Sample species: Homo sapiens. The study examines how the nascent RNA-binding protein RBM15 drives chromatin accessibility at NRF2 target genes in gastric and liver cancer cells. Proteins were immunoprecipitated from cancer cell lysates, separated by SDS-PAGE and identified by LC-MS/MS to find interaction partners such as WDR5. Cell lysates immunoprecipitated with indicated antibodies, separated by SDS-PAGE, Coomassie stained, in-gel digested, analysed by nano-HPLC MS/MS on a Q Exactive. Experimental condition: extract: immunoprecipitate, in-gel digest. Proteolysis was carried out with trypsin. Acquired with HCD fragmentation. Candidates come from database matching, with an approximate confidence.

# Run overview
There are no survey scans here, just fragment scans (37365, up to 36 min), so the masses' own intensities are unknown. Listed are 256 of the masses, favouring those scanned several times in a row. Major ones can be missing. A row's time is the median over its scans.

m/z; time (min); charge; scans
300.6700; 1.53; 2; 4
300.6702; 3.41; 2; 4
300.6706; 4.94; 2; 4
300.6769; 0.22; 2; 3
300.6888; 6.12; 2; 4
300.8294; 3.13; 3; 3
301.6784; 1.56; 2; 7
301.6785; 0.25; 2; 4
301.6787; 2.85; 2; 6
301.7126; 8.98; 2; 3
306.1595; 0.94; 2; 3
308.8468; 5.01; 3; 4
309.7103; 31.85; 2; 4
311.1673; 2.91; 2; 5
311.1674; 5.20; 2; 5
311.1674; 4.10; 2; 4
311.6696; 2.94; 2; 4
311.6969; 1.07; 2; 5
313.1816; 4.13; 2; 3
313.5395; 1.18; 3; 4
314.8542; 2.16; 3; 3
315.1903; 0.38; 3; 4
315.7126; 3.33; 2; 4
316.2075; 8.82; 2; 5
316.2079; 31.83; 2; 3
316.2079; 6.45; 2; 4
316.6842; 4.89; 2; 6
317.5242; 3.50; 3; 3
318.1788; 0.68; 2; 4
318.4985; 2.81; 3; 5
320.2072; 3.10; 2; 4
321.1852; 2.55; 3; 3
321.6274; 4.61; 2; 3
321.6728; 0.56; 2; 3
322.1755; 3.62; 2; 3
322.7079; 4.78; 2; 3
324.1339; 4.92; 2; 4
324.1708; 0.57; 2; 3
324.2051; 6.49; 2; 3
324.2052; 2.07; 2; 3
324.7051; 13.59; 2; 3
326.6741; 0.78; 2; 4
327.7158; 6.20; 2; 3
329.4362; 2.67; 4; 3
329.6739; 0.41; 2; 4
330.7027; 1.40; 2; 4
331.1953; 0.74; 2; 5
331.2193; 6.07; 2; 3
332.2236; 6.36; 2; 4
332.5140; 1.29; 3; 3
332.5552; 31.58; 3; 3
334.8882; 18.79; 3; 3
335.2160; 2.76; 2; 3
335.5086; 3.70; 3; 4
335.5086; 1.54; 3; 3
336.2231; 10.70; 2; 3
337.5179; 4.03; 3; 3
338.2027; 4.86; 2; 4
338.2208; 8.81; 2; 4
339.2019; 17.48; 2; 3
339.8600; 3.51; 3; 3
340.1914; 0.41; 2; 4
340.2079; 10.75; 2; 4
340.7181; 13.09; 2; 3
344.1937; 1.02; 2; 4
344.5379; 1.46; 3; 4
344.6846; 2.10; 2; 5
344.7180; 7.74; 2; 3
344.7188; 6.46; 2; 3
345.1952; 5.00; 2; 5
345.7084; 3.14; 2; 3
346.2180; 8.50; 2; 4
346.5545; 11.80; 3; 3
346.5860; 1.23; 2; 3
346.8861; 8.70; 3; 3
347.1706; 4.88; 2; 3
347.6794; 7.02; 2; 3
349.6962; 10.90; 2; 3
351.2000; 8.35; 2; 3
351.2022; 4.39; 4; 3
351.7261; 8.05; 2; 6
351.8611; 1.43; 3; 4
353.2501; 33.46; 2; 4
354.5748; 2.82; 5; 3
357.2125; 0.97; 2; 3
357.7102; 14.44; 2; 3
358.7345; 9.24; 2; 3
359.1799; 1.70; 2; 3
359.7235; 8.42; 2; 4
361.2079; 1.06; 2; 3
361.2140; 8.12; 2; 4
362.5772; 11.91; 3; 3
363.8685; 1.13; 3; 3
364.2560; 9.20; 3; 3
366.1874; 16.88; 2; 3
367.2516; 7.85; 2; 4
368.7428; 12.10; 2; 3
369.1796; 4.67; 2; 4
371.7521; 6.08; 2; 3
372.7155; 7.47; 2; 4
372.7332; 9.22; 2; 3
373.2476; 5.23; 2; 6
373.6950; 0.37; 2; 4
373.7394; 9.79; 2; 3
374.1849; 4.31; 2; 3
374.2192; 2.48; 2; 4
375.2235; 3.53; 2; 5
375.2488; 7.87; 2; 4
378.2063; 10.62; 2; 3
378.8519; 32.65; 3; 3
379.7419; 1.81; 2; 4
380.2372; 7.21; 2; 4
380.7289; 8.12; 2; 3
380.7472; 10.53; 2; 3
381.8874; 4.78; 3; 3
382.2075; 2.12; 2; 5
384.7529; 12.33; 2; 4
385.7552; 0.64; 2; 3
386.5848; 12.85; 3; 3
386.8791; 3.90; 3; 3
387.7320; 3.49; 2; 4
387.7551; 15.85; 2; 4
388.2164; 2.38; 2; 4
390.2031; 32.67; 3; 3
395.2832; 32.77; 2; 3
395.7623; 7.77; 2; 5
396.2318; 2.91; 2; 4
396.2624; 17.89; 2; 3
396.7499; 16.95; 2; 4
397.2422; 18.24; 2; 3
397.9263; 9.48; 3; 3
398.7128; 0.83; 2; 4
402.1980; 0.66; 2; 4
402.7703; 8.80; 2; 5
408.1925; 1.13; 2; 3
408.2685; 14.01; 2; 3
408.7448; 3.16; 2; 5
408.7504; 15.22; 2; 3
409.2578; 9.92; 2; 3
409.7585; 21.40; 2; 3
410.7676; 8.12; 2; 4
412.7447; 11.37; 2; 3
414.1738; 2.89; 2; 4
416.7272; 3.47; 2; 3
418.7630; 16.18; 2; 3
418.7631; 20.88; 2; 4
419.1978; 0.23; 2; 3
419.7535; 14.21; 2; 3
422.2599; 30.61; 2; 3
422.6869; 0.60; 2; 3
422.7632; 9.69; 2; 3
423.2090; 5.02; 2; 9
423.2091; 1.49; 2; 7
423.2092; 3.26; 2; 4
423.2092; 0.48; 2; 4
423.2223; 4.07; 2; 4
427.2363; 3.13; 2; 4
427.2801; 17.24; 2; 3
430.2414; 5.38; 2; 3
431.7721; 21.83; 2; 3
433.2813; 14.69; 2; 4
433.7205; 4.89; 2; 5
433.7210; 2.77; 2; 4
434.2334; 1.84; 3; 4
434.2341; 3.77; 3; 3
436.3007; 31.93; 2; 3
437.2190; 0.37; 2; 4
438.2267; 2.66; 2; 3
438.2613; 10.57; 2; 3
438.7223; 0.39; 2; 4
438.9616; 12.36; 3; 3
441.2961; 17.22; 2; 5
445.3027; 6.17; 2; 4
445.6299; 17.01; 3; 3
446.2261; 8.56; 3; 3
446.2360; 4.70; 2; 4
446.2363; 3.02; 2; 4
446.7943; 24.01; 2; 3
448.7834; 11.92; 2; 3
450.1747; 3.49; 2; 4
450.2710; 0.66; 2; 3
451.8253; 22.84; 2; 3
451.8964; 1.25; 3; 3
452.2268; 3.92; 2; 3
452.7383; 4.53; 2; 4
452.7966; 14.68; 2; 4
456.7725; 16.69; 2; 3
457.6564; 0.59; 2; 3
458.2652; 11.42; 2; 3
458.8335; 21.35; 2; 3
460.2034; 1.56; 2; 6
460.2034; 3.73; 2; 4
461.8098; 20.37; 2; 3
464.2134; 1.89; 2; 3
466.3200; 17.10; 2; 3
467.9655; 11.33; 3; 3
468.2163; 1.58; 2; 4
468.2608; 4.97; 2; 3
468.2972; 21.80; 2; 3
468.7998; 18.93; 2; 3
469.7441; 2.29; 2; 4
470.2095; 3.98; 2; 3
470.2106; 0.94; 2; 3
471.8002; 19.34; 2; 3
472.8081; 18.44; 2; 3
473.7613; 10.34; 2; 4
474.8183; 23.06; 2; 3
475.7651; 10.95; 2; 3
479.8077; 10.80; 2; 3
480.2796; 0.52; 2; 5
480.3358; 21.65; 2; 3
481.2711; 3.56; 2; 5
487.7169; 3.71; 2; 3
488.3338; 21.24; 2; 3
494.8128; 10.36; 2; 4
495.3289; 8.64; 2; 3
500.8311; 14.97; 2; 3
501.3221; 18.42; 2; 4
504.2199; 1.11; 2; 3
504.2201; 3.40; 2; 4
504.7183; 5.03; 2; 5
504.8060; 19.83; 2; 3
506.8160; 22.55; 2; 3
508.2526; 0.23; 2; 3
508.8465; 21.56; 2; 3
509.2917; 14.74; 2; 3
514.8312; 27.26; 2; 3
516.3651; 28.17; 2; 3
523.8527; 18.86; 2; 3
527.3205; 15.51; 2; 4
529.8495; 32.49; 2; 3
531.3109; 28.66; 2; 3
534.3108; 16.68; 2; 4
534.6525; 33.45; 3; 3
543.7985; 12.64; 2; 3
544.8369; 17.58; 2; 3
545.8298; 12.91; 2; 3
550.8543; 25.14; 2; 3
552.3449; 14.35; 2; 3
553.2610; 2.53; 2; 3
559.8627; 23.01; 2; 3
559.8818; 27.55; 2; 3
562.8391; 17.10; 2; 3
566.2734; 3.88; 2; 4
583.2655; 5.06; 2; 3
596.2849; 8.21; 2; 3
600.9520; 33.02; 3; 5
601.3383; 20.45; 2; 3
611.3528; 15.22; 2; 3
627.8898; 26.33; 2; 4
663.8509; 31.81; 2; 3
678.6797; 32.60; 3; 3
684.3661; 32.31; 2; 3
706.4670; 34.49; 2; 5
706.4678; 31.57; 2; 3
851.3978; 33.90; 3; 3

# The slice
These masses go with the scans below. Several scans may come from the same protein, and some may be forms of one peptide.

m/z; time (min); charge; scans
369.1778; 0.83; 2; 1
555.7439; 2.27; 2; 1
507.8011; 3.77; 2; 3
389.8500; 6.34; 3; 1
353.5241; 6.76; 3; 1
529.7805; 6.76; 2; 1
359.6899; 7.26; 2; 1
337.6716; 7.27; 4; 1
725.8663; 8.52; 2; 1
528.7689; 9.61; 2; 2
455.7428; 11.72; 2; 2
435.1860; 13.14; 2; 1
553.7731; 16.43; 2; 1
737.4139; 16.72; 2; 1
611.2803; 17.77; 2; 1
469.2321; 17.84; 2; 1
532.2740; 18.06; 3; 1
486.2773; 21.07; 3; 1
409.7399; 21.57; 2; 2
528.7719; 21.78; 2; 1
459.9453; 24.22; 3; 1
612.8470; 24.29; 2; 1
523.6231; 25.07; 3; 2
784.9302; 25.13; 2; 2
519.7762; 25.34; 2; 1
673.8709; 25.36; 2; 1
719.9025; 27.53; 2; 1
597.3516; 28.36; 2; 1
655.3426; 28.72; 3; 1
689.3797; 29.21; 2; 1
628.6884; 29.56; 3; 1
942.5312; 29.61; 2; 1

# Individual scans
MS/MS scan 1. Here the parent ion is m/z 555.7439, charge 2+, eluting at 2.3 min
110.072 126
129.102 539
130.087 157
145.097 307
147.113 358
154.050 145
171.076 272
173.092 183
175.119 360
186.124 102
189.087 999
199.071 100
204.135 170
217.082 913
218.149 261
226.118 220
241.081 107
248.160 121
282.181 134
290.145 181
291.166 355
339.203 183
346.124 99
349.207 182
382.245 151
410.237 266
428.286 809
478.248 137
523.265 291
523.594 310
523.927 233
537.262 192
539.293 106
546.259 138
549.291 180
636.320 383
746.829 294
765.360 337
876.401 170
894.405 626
Identified fragments: 147.113 is y1, 248.160 is y2, 349.207 is y3, 478.248 is y4, 549.291 is y5, 636.320 is y6, 765.360 is y7, 894.405 is y8, 217.082 is b2, 346.124 is b3, 129.102 is y1-H2O, 130.087 is y1-NH3, 876.401 is y8-H2O, 199.071 is b2-H2O, 189.087 is a2
Possible peptides:
  SEEESAETTK (confident)
Source protein: ATP-dependent RNA helicase DDX18 (DDX18, Q9NVP1)

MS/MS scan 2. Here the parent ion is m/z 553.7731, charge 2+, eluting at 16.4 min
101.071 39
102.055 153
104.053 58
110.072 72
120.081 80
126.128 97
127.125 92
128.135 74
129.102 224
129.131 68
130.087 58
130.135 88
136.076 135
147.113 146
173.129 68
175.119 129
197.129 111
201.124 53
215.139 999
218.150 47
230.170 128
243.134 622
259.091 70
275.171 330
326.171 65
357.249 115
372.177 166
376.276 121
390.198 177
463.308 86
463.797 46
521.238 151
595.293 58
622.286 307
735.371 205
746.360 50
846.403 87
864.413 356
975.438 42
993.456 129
Identified fragments: 147.113 is y1, 218.150 is y2, 275.171 is y3, 390.198 is y4, 521.238 is y5, 622.286 is y6, 735.371 is y7, 864.413 is y8, 993.456 is y9, 243.134 is b2, 372.177 is b3, 129.102 is y1-H2O, 130.087 is y1-NH3, 201.124 is y2-NH3, 846.403 is y8-H2O, 975.438 is y9-H2O, 215.139 is a2, 259.091 is internal EE, 102.055 is immonium E, 104.053 is immonium M
Possible peptides:
  LEELTMDGAK (confident)
Source protein: Nucleolar protein 56 (NOP56, O00567)

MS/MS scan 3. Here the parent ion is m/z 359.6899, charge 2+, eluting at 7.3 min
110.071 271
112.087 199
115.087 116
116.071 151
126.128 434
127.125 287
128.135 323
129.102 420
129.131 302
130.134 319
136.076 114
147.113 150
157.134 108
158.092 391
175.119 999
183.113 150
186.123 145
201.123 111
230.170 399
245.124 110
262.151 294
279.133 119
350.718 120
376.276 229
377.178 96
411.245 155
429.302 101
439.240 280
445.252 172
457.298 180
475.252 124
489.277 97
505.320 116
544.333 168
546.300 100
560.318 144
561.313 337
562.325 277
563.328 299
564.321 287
Identified fragments: 147.113 is y1, 475.252 is y5, 129.102 is y1-H2O
Possible peptides:
  KDPSGSK (fairly confident)
Source protein: Tuftelin-interacting protein 11 (TFIP11, Q9UBB9)

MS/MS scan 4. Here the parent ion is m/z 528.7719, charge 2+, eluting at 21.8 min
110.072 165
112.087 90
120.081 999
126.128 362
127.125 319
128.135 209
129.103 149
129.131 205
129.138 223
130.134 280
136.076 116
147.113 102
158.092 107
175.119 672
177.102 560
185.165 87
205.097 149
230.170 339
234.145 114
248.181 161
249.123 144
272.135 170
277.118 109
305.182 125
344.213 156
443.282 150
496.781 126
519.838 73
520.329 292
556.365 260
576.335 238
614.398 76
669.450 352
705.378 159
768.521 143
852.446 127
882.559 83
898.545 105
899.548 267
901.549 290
Identified fragments: 147.113 is y1, 234.145 is y2, 305.182 is y3, 576.335 is y6, 705.378 is y7, 852.446 is y8, 205.097 is b2, 129.103 is y1-H2O, 177.102 is a2, 120.081 is immonium F
Possible peptides:
  GFFEGTIASK (confident)
Source protein: Coatomer subunit alpha (COPA, P53621)

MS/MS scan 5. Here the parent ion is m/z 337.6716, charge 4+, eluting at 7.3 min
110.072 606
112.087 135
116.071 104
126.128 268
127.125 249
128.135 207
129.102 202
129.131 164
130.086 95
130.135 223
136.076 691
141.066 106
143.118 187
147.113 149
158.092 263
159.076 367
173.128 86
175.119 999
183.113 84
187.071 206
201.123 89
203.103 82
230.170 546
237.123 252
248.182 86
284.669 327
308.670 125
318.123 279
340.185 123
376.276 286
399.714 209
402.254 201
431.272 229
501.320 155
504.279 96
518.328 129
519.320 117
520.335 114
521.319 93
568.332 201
Identified fragments: 175.119 is y1, 431.272 is y3, 568.332 is y4, 284.669 is y4 2+, 399.714 is y6 2+, 187.071 is b2, 158.092 is y1-NH3, 340.185 is y5-H2O 2+, 159.076 is a2, 173.128 is internal VT-CO, 183.113 is internal VT-H2O, 201.123 is internal VT, 110.072 is immonium H, 112.087 is immonium R-NH3, 136.076 is immonium Y
Possible peptides:
  DAVTYTEHAK[Carbamidomethyl]R (leaning)
Source protein: Histone H4 (H4C1, P62805), if the peptide is right

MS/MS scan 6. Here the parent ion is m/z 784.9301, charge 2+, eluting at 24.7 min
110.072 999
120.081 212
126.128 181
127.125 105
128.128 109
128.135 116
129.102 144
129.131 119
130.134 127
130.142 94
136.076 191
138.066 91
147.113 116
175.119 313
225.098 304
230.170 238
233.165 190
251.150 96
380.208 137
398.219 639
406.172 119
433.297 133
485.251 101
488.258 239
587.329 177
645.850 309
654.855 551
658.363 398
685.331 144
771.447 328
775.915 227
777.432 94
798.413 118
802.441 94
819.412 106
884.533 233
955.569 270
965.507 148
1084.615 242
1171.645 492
Identified fragments: 175.119 is y1, 488.258 is y4, 587.329 is y5, 658.363 is y6, 771.447 is y7, 884.533 is y8, 955.569 is y9, 1084.615 is y10, 1171.645 is y11, 654.855 is y12 2+, 398.219 is b3, 485.251 is b4, 685.331 is b6, 798.413 is b7, 645.850 is y12-H2O 2+, 380.208 is b3-H2O, 233.165 is a2, 225.098 is internal HS, 251.150 is internal LH, 110.072 is immonium H, 120.081 is immonium F
Possible peptides:
  FLHSEALLAVAQNR (confident)
Source protein: WD repeat-containing protein 46 (WDR46, O15213)

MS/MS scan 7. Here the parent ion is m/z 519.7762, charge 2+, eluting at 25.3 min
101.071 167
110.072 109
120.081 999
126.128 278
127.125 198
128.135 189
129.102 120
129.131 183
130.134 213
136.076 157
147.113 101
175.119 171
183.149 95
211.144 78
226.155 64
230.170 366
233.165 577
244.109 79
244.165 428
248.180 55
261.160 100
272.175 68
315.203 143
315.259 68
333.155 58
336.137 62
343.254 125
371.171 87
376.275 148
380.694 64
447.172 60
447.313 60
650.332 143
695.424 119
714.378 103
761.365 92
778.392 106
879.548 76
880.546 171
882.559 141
Identified fragments: 147.113 is y1, 244.165 is y2, 315.203 is y3, 650.332 is y6, 778.392 is y7, 261.160 is b2, 129.102 is y1-H2O, 226.155 is y2-H2O, 761.365 is y7-NH3, 233.165 is a2, 333.155 is internal QGF, 336.137 is internal GFM, 101.071 is immonium Q, 120.081 is immonium F
Possible peptides:
  FLQGFMAPK (confident)
Source protein: Tyrosine-protein kinase BAZ1B (BAZ1B, Q9UIG0)

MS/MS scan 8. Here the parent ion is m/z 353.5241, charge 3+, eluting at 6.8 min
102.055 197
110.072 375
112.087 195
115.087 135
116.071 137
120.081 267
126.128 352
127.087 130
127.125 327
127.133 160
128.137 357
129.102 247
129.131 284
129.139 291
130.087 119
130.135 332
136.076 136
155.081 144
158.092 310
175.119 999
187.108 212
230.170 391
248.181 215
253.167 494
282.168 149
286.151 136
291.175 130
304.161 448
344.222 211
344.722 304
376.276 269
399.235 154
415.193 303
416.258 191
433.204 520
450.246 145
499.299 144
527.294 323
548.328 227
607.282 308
Identified fragments: 175.119 is y1, 304.161 is y2, 433.204 is y3, 399.235 is b3, 527.294 is b4, 158.092 is y1-NH3, 286.151 is y2-H2O, 415.193 is y3-H2O, 253.167 is b2-NH3, 127.087 is b2-NH3 2+, 499.299 is a4, 102.055 is immonium E, 112.087 is immonium R-NH3
Possible peptides:
  LREQVEER (confident)
Source protein: Nucleolar protein 56 (NOP56, O00567)

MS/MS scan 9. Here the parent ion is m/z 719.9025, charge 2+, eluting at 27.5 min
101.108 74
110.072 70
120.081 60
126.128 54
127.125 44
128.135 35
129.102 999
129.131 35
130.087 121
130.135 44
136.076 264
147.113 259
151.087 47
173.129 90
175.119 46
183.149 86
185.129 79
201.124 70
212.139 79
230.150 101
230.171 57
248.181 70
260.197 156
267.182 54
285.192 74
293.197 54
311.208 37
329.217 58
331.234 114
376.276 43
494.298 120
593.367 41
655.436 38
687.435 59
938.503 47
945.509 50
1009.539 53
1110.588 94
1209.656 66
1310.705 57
Identified fragments: 147.113 is y1, 260.197 is y2, 331.234 is y3, 494.298 is y4, 593.367 is y5, 938.503 is y8, 1009.539 is y9, 1110.588 is y10, 1209.656 is y11, 1310.705 is y12, 230.150 is b2, 329.217 is b3, 945.509 is b9, 129.102 is y1-H2O, 130.087 is y1-NH3, 212.139 is b2-H2O, 311.208 is b3-H2O, 101.108 is a1, 173.129 is internal TV-CO, 185.129 is internal AL, 201.124 is internal TV, 136.076 is immonium Y
Possible peptides:
  KTVTAMDVVYALK (confident)
Source protein: Histone H4 (H4C1, P62805)

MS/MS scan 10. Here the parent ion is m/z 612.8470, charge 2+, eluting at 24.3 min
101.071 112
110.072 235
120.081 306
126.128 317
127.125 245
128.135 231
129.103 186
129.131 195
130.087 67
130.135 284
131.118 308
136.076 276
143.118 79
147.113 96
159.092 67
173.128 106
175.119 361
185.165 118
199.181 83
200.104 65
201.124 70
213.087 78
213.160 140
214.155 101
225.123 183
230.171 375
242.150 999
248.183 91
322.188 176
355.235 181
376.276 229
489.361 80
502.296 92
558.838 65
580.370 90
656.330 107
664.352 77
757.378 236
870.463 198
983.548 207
Identified fragments: 175.119 is y1, 656.330 is y5, 757.378 is y6, 870.463 is y7, 983.548 is y8, 242.150 is b2, 355.235 is b3, 225.123 is b2-NH3, 214.155 is a2, 101.071 is immonium Q, 110.072 is immonium H
Possible peptides:
  LQILTALC[Carbamidomethyl]HR (confident)
Source protein: Tyrosine-protein kinase BAZ1B (BAZ1B, Q9UIG0)

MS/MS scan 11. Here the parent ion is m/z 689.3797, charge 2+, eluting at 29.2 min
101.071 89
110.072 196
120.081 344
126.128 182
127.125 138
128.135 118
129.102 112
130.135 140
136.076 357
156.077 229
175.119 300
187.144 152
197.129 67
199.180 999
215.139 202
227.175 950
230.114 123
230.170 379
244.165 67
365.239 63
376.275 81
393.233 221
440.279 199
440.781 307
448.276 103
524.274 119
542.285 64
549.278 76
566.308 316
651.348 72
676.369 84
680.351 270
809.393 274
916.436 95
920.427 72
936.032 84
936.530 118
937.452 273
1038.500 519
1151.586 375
Identified fragments: 175.119 is y1, 566.308 is y4, 680.351 is y5, 809.393 is y6, 937.452 is y7, 1038.500 is y8, 1151.586 is y9, 227.175 is b2, 549.278 is y4-NH3, 920.427 is y7-NH3, 199.180 is a2, 187.144 is internal LT-CO, 197.129 is internal LT-H2O, 215.139 is internal LT, 230.114 is internal TQ, 101.071 is immonium Q, 120.081 is immonium F
Possible peptides:
  ILLTQENPFFR (confident)
Source protein: RNA cytosine C(5)-methyltransferase NSUN2 (NSUN2, Q08J23)

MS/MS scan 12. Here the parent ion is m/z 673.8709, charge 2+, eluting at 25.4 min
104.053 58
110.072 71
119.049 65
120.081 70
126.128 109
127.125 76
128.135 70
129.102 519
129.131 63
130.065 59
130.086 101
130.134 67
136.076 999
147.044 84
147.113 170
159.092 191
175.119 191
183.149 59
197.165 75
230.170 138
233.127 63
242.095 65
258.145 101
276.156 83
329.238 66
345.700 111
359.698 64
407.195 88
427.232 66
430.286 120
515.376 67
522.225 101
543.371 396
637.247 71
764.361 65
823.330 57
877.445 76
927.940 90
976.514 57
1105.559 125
Identified fragments: 175.119 is y1, 764.361 is y6, 877.445 is y7, 976.514 is y8, 1105.559 is y9, 104.053 is immonium M
Possible peptides:
  KIEVIEIMTDR (fairly confident)
Source protein: Heterogeneous nuclear ribonucleoprotein A1 (HNRNPA1, P09651) (or a close relative)

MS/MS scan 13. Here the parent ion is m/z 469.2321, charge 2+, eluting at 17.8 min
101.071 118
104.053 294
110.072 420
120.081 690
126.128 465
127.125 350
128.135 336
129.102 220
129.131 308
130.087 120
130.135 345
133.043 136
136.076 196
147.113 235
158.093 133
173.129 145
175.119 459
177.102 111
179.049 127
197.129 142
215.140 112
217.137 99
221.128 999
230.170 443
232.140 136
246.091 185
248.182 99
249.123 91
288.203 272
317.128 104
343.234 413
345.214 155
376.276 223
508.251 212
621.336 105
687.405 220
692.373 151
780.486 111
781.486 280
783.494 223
Identified fragments: 175.119 is y1, 232.140 is y2, 508.251 is y4, 621.336 is y5, 692.373 is y6, 246.091 is b2, 317.128 is b3, 158.093 is y1-NH3, 104.053 is immonium M, 120.081 is immonium F
Possible peptides:
  MNALFEGR (confident)
Source protein: Pinin (PNN, Q9H307)

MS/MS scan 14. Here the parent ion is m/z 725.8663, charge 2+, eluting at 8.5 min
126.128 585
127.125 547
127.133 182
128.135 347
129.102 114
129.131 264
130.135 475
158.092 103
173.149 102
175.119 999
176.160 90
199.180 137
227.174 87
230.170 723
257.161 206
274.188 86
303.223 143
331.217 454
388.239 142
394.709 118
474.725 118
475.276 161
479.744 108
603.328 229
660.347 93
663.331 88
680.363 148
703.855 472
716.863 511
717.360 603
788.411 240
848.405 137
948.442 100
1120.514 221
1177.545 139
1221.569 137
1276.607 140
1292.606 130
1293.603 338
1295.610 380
Identified fragments: 175.119 is y1, 331.217 is y2, 388.239 is y3, 475.276 is y4, 603.328 is y6, 660.347 is y7, 848.405 is b8, 1120.514 is b12, 1276.607 is b13, 158.092 is y1-NH3, 716.863 is precursor-H2O 2+, 717.360 is precursor-NH3 2+
Possible peptides:
  HSSEPRPGAGSGRR (fairly confident)
Source protein: PH and SEC7 domain-containing protein 1 (PSD, A5PKW4)

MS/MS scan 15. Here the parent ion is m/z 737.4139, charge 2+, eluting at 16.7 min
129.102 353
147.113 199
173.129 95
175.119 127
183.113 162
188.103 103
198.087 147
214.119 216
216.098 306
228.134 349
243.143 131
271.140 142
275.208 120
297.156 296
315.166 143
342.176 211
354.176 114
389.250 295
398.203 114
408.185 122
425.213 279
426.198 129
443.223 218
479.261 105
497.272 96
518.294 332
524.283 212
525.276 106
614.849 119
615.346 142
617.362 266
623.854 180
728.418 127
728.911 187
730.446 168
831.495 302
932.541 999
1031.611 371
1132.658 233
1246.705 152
Identified fragments: 147.113 is y1, 275.208 is y2, 389.250 is y3, 518.294 is y4, 617.362 is y5, 730.446 is y6, 831.495 is y7, 932.541 is y8, 1031.611 is y9, 1132.658 is y10, 1246.705 is y11, 623.854 is y11 2+, 228.134 is b3, 342.176 is b4, 443.223 is b5, 129.102 is y1-H2O, 614.849 is y11-H2O 2+, 615.346 is y11-NH3 2+, 425.213 is b5-H2O, 426.198 is b5-NH3, 524.283 is b6-H2O, 728.418 is precursor-H2O 2+, 728.911 is precursor-NH3 2+, 188.103 is internal NT-CO, 198.087 is internal NT-H2O, 214.119 is internal VN, 216.098 is internal NT, 271.140 is internal GVN, 297.156 is internal VNT-H2O, 315.166 is internal VNT
Possible peptides:
  AGVNTVTTLVENKK (confident)
Source protein: Large ribosomal subunit protein eL8 (RPL7A, P62424)

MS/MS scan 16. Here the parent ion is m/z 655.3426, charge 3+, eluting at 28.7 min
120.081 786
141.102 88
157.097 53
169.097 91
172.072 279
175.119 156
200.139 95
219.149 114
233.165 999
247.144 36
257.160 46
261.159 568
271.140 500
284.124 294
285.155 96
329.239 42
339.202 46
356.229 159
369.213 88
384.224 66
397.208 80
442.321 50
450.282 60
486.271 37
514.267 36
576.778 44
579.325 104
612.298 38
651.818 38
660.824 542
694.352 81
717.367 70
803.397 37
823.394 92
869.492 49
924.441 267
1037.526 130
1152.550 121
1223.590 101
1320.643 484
Identified fragments: 175.119 is y1, 450.282 is y3, 579.325 is y4, 694.352 is y5, 823.394 is y6, 924.441 is y7, 1037.526 is y8, 1152.550 is y9, 576.778 is y9 2+, 1223.590 is y10, 612.298 is y10 2+, 1320.643 is y11, 660.824 is y11 2+, 717.367 is y12 2+, 261.159 is b2, 651.818 is y11-H2O 2+, 514.267 is b5-NH3, 233.165 is a2, 141.102 is internal PA-CO, 157.097 is internal VG, 169.097 is internal PA, 172.072 is internal GN, 219.149 is internal FV-CO, 247.144 is internal FV, 271.140 is internal VGN, 284.124 is internal PAD, 285.155 is internal GNL, 384.224 is internal VGNL, 397.208 is internal LPAD, 120.081 is immonium F
Possible peptides:
  LFVGNLPADITEDEFKR (confident)
Source protein: Splicing factor, proline- and glutamine-rich (SFPQ, P23246)

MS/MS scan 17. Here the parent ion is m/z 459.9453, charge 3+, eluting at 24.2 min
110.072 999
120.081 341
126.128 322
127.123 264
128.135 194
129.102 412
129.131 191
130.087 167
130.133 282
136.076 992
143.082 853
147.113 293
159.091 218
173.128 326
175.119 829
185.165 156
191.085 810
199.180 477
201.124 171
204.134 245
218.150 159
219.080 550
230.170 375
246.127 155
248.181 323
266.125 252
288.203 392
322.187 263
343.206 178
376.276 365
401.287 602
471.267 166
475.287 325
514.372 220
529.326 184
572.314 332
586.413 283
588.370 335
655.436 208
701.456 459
Identified fragments: 175.119 is y1, 288.203 is y2, 401.287 is y3, 514.372 is y4, 136.076 is immonium Y
Possible peptides:
  KYQKSTQLLLR (fairly confident)

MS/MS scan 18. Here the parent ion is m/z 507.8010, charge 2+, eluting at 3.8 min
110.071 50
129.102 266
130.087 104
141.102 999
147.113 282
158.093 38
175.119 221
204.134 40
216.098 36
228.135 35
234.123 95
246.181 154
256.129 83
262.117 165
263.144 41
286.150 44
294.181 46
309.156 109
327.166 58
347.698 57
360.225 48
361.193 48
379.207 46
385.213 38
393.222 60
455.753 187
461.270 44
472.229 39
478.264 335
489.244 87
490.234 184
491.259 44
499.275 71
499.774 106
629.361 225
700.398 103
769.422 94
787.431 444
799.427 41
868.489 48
Identified fragments: 147.113 is y1, 461.270 is y4, 629.361 is y6, 868.489 is b8, 129.102 is y1-H2O, 130.087 is y1-NH3
Possible peptides:
  KQ[Deamidated]KPAVTNK (tentative)
Source protein: DNA-directed RNA polymerase III subunit RPC2 (POLR3B, Q9NW08), if the peptide is right

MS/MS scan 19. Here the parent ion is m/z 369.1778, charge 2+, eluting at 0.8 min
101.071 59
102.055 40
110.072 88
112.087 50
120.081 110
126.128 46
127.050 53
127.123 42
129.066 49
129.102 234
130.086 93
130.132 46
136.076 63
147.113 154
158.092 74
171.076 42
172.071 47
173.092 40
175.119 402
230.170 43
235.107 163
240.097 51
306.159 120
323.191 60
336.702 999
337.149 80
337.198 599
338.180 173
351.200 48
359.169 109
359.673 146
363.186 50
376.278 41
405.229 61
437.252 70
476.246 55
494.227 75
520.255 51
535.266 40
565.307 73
Identified fragments: 147.113 is y1, 363.186 is y3, 494.227 is y4, 129.102 is y1-H2O, 130.086 is y1-NH3, 127.050 is b2-H2O, 102.055 is immonium E
Possible peptides:
  SGVMSEK (fairly confident)
Source protein: H/ACA ribonucleoprotein complex subunit DKC1 (DKC1, O60832)

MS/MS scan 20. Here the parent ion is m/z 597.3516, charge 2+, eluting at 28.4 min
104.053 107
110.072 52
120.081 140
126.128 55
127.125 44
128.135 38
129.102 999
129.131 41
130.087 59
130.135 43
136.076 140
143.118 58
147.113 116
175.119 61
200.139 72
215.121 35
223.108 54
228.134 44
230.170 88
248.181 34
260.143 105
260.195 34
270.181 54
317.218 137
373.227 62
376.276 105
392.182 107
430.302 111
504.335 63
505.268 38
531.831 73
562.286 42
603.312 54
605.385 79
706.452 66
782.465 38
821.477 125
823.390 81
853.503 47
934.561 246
Identified fragments: 147.113 is y1, 260.195 is y2, 317.218 is y3, 430.302 is y4, 706.452 is y6, 821.477 is y7, 934.561 is y8, 531.831 is y9 2+, 260.143 is b2, 373.227 is b3, 129.102 is y1-H2O, 130.087 is y1-NH3, 392.182 is internal LDY, 505.268 is internal LDYI, 104.053 is immonium M, 136.076 is immonium Y
Possible peptides:
  MKLDYILGLK (confident)
Source protein: Small ribosomal subunit protein uS4 (RPS9, P46781)

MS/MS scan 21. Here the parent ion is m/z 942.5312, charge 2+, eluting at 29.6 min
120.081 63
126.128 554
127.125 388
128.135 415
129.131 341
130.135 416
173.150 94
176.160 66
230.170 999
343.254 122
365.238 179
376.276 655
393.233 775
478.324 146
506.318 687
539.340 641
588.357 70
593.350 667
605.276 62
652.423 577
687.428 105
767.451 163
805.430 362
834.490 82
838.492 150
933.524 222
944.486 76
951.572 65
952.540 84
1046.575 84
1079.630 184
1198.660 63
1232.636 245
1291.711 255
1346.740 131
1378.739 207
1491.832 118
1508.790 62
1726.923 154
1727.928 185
Identified fragments: -
Possible peptides: no reliable match

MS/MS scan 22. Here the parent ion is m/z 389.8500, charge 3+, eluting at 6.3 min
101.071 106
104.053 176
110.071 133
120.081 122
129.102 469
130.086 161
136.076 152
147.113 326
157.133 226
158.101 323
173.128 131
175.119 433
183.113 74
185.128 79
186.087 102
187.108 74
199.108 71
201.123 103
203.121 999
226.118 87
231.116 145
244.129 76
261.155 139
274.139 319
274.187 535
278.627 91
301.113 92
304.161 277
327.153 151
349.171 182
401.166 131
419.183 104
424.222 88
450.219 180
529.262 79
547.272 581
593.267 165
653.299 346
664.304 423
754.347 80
Identified fragments: 175.119 is y1, 304.161 is y2, 419.183 is y3, 278.627 is y4 2+, 653.299 is y5, 327.153 is y5 2+, 754.347 is y6, 201.123 is a2, 301.113 is internal DGQ, 101.071 is immonium Q, 110.071 is immonium H
Possible peptides:
  LDGQTPHDER (confident)
Source protein: SWI/SNF-related matrix-associated actin-dependent regulator of chromatin subfamily A member 5 (SMARCA5, O60264)

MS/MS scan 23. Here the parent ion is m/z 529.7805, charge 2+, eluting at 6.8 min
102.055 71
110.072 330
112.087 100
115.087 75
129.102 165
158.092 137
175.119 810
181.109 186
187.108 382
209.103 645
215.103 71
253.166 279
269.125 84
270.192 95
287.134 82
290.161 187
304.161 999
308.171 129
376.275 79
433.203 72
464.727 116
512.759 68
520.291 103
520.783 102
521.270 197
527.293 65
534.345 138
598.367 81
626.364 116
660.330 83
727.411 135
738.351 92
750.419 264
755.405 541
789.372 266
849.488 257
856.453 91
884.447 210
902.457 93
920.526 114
Same neutral mass as scan 8, in a different charge state and at about the same time. The peaks in common include scan 8's b4, y1, y2 and y3.
Identified fragments: 175.119 is y1, 304.161 is y2, 433.203 is y3, 660.330 is y5, 789.372 is y6, 270.192 is b2, 527.293 is b4, 626.364 is b5, 755.405 is b6, 884.447 is b7, 158.092 is y1-NH3, 287.134 is y2-NH3, 464.727 is y7-NH3 2+, 253.166 is b2-NH3, 598.367 is a5, 727.411 is a6, 856.453 is a7, 521.270 is precursor-NH3 2+, 102.055 is immonium E, 112.087 is immonium R-NH3
Possible peptides:
  LREQVEER (confident)
Source protein: Nucleolar protein 56 (NOP56, O00567)

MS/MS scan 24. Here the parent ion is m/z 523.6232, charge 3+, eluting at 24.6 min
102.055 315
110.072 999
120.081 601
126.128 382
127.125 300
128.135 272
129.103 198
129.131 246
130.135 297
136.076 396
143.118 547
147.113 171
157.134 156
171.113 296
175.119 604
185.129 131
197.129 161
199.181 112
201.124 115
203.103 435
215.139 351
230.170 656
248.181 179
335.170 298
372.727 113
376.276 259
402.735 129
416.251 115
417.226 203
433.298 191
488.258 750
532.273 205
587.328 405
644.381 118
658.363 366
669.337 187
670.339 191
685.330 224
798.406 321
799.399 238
The same neutral mass as scan 6, at another charge and at about the same time. Recurring here: scan 6's b6, y1, y4, y5 and y6.
Identified fragments: 175.119 is y1, 488.258 is y4, 587.328 is y5, 658.363 is y6, 685.330 is b6, 102.055 is immonium E, 110.072 is immonium H, 120.081 is immonium F
Possible peptides:
  FLHSEALLAVAQNR (confident)
Source protein: WD repeat-containing protein 46 (WDR46, O15213)

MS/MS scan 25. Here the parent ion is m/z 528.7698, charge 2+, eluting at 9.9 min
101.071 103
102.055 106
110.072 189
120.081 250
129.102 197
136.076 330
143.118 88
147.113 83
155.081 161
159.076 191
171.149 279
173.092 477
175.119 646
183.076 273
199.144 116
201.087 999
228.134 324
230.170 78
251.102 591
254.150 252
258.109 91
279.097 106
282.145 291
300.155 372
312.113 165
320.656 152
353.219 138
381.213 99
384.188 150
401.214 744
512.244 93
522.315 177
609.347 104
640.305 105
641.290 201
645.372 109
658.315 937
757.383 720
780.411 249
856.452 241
Identified fragments: 175.119 is y1, 401.214 is y3, 658.315 is y5, 757.383 is y6, 856.452 is y7, 201.087 is b2, 300.155 is b3, 384.188 is y3-NH3, 512.244 is y4-H2O, 640.305 is y5-H2O, 641.290 is y5-NH3, 320.656 is y5-H2O 2+, 183.076 is b2-H2O, 282.145 is b3-H2O, 381.213 is b4-H2O, 102.055 is a1, 173.092 is a2, 171.149 is internal VV-CO, 199.144 is internal VV, 228.134 is internal VQ, 258.109 is internal QE, 101.071 is immonium Q
Possible peptides:
  EAVVQEPER (confident)
Source protein: Probable ATP-dependent RNA helicase DDX27 (DDX27, Q96GQ7)

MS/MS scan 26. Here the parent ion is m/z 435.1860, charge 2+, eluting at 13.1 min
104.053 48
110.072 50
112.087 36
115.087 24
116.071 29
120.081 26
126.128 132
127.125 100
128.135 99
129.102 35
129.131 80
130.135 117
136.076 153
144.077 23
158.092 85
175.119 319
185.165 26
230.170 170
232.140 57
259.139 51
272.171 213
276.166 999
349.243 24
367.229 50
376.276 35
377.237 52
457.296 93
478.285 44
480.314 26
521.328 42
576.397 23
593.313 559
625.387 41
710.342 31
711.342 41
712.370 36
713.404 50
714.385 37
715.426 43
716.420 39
Identified fragments: -
Possible peptides: none found

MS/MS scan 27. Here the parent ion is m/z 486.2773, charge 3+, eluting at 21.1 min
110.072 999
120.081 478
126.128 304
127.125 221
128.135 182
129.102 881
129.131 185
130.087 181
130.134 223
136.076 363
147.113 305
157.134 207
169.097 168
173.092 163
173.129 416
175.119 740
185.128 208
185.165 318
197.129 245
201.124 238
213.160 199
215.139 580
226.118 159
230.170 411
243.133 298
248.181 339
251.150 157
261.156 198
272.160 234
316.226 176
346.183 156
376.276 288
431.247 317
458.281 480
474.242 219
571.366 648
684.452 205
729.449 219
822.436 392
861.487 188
Identified fragments: 147.113 is y1, 261.156 is y2, 822.436 is y7, 201.124 is b2, 272.160 is b3, 129.102 is y1-H2O, 130.087 is y1-NH3, 173.129 is a2, 110.072 is immonium H, 136.076 is immonium Y
Possible peptides:
  ISAILHPSTYLNK (fairly confident)
Source protein: WD repeat-containing protein 36 (WDR36, Q8NI36)

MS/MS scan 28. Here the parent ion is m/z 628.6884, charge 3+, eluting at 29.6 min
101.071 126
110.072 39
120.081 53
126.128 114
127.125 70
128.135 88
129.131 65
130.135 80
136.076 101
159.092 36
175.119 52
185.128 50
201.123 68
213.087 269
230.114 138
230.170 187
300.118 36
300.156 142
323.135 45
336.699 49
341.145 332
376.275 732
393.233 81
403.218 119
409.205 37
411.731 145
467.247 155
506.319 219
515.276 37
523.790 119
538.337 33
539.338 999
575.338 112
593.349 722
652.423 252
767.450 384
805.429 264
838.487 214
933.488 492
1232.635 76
Identified fragments: 805.429 is y7, 403.218 is y7 2+, 933.488 is y8, 467.247 is y8 2+, 523.790 is y9 2+, 1232.635 is y11, 515.276 is y9-NH3 2+, 538.337 is b5-NH3, 300.156 is internal N[Deamidated]AI, 101.071 is immonium Q
Possible peptides:
  TARLIPN[Deamidated]AIQIVTESEK (tentative)
Source protein: Protein Aster-C (GRAMD1C, Q8IYS0), if the peptide is right

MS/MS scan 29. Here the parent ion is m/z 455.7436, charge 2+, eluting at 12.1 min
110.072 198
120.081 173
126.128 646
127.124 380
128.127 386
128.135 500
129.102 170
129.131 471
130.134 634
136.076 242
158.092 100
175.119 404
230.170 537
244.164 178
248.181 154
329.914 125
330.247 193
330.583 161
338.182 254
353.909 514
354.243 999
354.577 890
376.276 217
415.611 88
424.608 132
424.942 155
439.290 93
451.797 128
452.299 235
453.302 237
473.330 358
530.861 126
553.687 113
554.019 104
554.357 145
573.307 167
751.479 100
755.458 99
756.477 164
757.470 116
Identified fragments: -
Possible peptides: none found

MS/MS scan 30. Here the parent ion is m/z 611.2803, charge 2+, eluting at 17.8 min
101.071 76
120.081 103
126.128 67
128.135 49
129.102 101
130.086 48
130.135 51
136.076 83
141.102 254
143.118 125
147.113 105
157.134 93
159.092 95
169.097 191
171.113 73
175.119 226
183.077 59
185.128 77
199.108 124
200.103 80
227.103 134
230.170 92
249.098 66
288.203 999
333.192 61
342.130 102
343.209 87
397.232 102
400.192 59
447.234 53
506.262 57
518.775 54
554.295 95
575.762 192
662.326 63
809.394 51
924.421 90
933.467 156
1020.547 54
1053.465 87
Identified fragments: 147.113 is y1, 333.192 is y2, 447.234 is y3, 662.326 is y5, 809.394 is y6, 924.421 is y7, 1053.465 is y8, 575.762 is y9 2+, 169.097 is b2, 129.102 is y1-H2O, 130.086 is y1-NH3, 141.102 is a2, 342.130 is internal PED, 101.071 is immonium Q, 120.081 is immonium F, 159.092 is immonium W
Possible peptides:
  APEDFSQNWK (confident)
Source protein: RNA exonuclease 4 (REXO4, Q9GZR2)

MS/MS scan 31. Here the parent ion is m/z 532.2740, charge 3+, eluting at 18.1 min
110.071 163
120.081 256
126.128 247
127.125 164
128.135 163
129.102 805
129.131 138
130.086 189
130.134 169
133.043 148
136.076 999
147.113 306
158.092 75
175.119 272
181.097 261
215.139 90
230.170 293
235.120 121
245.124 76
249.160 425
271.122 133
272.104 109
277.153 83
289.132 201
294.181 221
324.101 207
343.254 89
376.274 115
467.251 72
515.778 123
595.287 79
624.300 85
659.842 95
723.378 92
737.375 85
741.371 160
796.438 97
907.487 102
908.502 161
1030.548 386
Identified fragments: 147.113 is y1, 294.181 is y2, 796.438 is y6, 467.251 is y7 2+, 1030.548 is y8, 515.778 is y8 2+, 659.842 is y10 2+, 741.371 is y11 2+, 277.153 is b2, 129.102 is y1-H2O, 130.086 is y1-NH3, 249.160 is a2, 235.120 is internal PH, 289.132 is internal C[Carbamidomethyl]K, 324.101 is internal YC[Carbamidomethyl], 737.375 is internal PHFNQL, 110.071 is immonium H, 120.081 is immonium F, 133.043 is immonium C(cam), 136.076 is immonium Y
Possible peptides:
  IYC[Carbamidomethyl]KPHFNQLFK (fairly confident)
Source protein: LIM domain and actin-binding protein 1 (LIMA1, Q9UHB6)

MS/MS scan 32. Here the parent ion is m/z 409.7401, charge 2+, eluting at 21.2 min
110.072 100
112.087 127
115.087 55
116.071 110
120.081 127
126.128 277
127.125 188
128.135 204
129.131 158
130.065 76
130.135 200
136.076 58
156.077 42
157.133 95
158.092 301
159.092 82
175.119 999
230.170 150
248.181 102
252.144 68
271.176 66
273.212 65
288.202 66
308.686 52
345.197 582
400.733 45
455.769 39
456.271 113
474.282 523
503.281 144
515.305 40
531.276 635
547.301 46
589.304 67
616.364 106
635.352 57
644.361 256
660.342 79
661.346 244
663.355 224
Identified fragments: -
Possible peptides: no confident match

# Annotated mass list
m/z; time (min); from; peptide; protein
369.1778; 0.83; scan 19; SGVMSEK; DKC1
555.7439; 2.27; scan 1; SEEESAETTK; DDX18
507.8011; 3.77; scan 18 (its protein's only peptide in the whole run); KQ[Deamidated]KPAVTNK (only a guess); POLR3B, if the peptide is right (rests on one peptide)
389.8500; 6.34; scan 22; LDGQTPHDER; SMARCA5
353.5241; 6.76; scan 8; LREQVEER; NOP56
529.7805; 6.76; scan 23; LREQVEER; NOP56
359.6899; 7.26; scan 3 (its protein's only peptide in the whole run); KDPSGSK; TFIP11 (rests on one peptide)
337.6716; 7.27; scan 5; DAVTYTEHAK[Carbamidomethyl]R (uncertain); H4C1, if the peptide is right
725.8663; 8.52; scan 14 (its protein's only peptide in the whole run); HSSEPRPGAGSGRR; PSD (rests on one peptide)
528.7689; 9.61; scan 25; EAVVQEPER; DDX27
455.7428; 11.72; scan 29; unknown; -
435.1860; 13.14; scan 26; unknown; -
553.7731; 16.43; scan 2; LEELTMDGAK; NOP56
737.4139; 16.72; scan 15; AGVNTVTTLVENKK; RPL7A
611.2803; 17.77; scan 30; APEDFSQNWK; REXO4
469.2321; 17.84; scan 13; MNALFEGR; PNN
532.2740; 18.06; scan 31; IYC[Carbamidomethyl]KPHFNQLFK; LIMA1
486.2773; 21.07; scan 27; ISAILHPSTYLNK; WDR36
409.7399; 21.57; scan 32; unknown; -
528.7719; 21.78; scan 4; GFFEGTIASK; COPA
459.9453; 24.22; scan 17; KYQKSTQLLLR; -
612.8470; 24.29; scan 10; LQILTALC[Carbamidomethyl]HR; BAZ1B
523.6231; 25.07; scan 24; FLHSEALLAVAQNR; WDR46
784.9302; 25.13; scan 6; FLHSEALLAVAQNR; WDR46
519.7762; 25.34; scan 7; FLQGFMAPK; BAZ1B
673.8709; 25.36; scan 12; KIEVIEIMTDR; HNRNPA1 (or a close relative)
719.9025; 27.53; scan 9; KTVTAMDVVYALK; H4C1
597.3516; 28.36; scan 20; MKLDYILGLK; RPS9
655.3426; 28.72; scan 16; LFVGNLPADITEDEFKR; SFPQ
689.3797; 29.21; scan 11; ILLTQENPFFR; NSUN2
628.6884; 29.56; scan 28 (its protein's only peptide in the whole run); TARLIPN[Deamidated]AIQIVTESEK (uncertain); GRAMD1C, if the peptide is right (rests on one peptide)
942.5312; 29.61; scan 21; unknown; -

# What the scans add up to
- Scans 2, 8 and 23: 2 peptides of Nucleolar protein 56 (NOP56, O00567). These scans cover residues 231-240 and 397-404 of its 594 residues.
- Scans 7 and 10: 2 peptides of Tyrosine-protein kinase BAZ1B (BAZ1B, Q9UIG0). These scans cover residues 746-755 and 1108-1116 of its 1483 residues.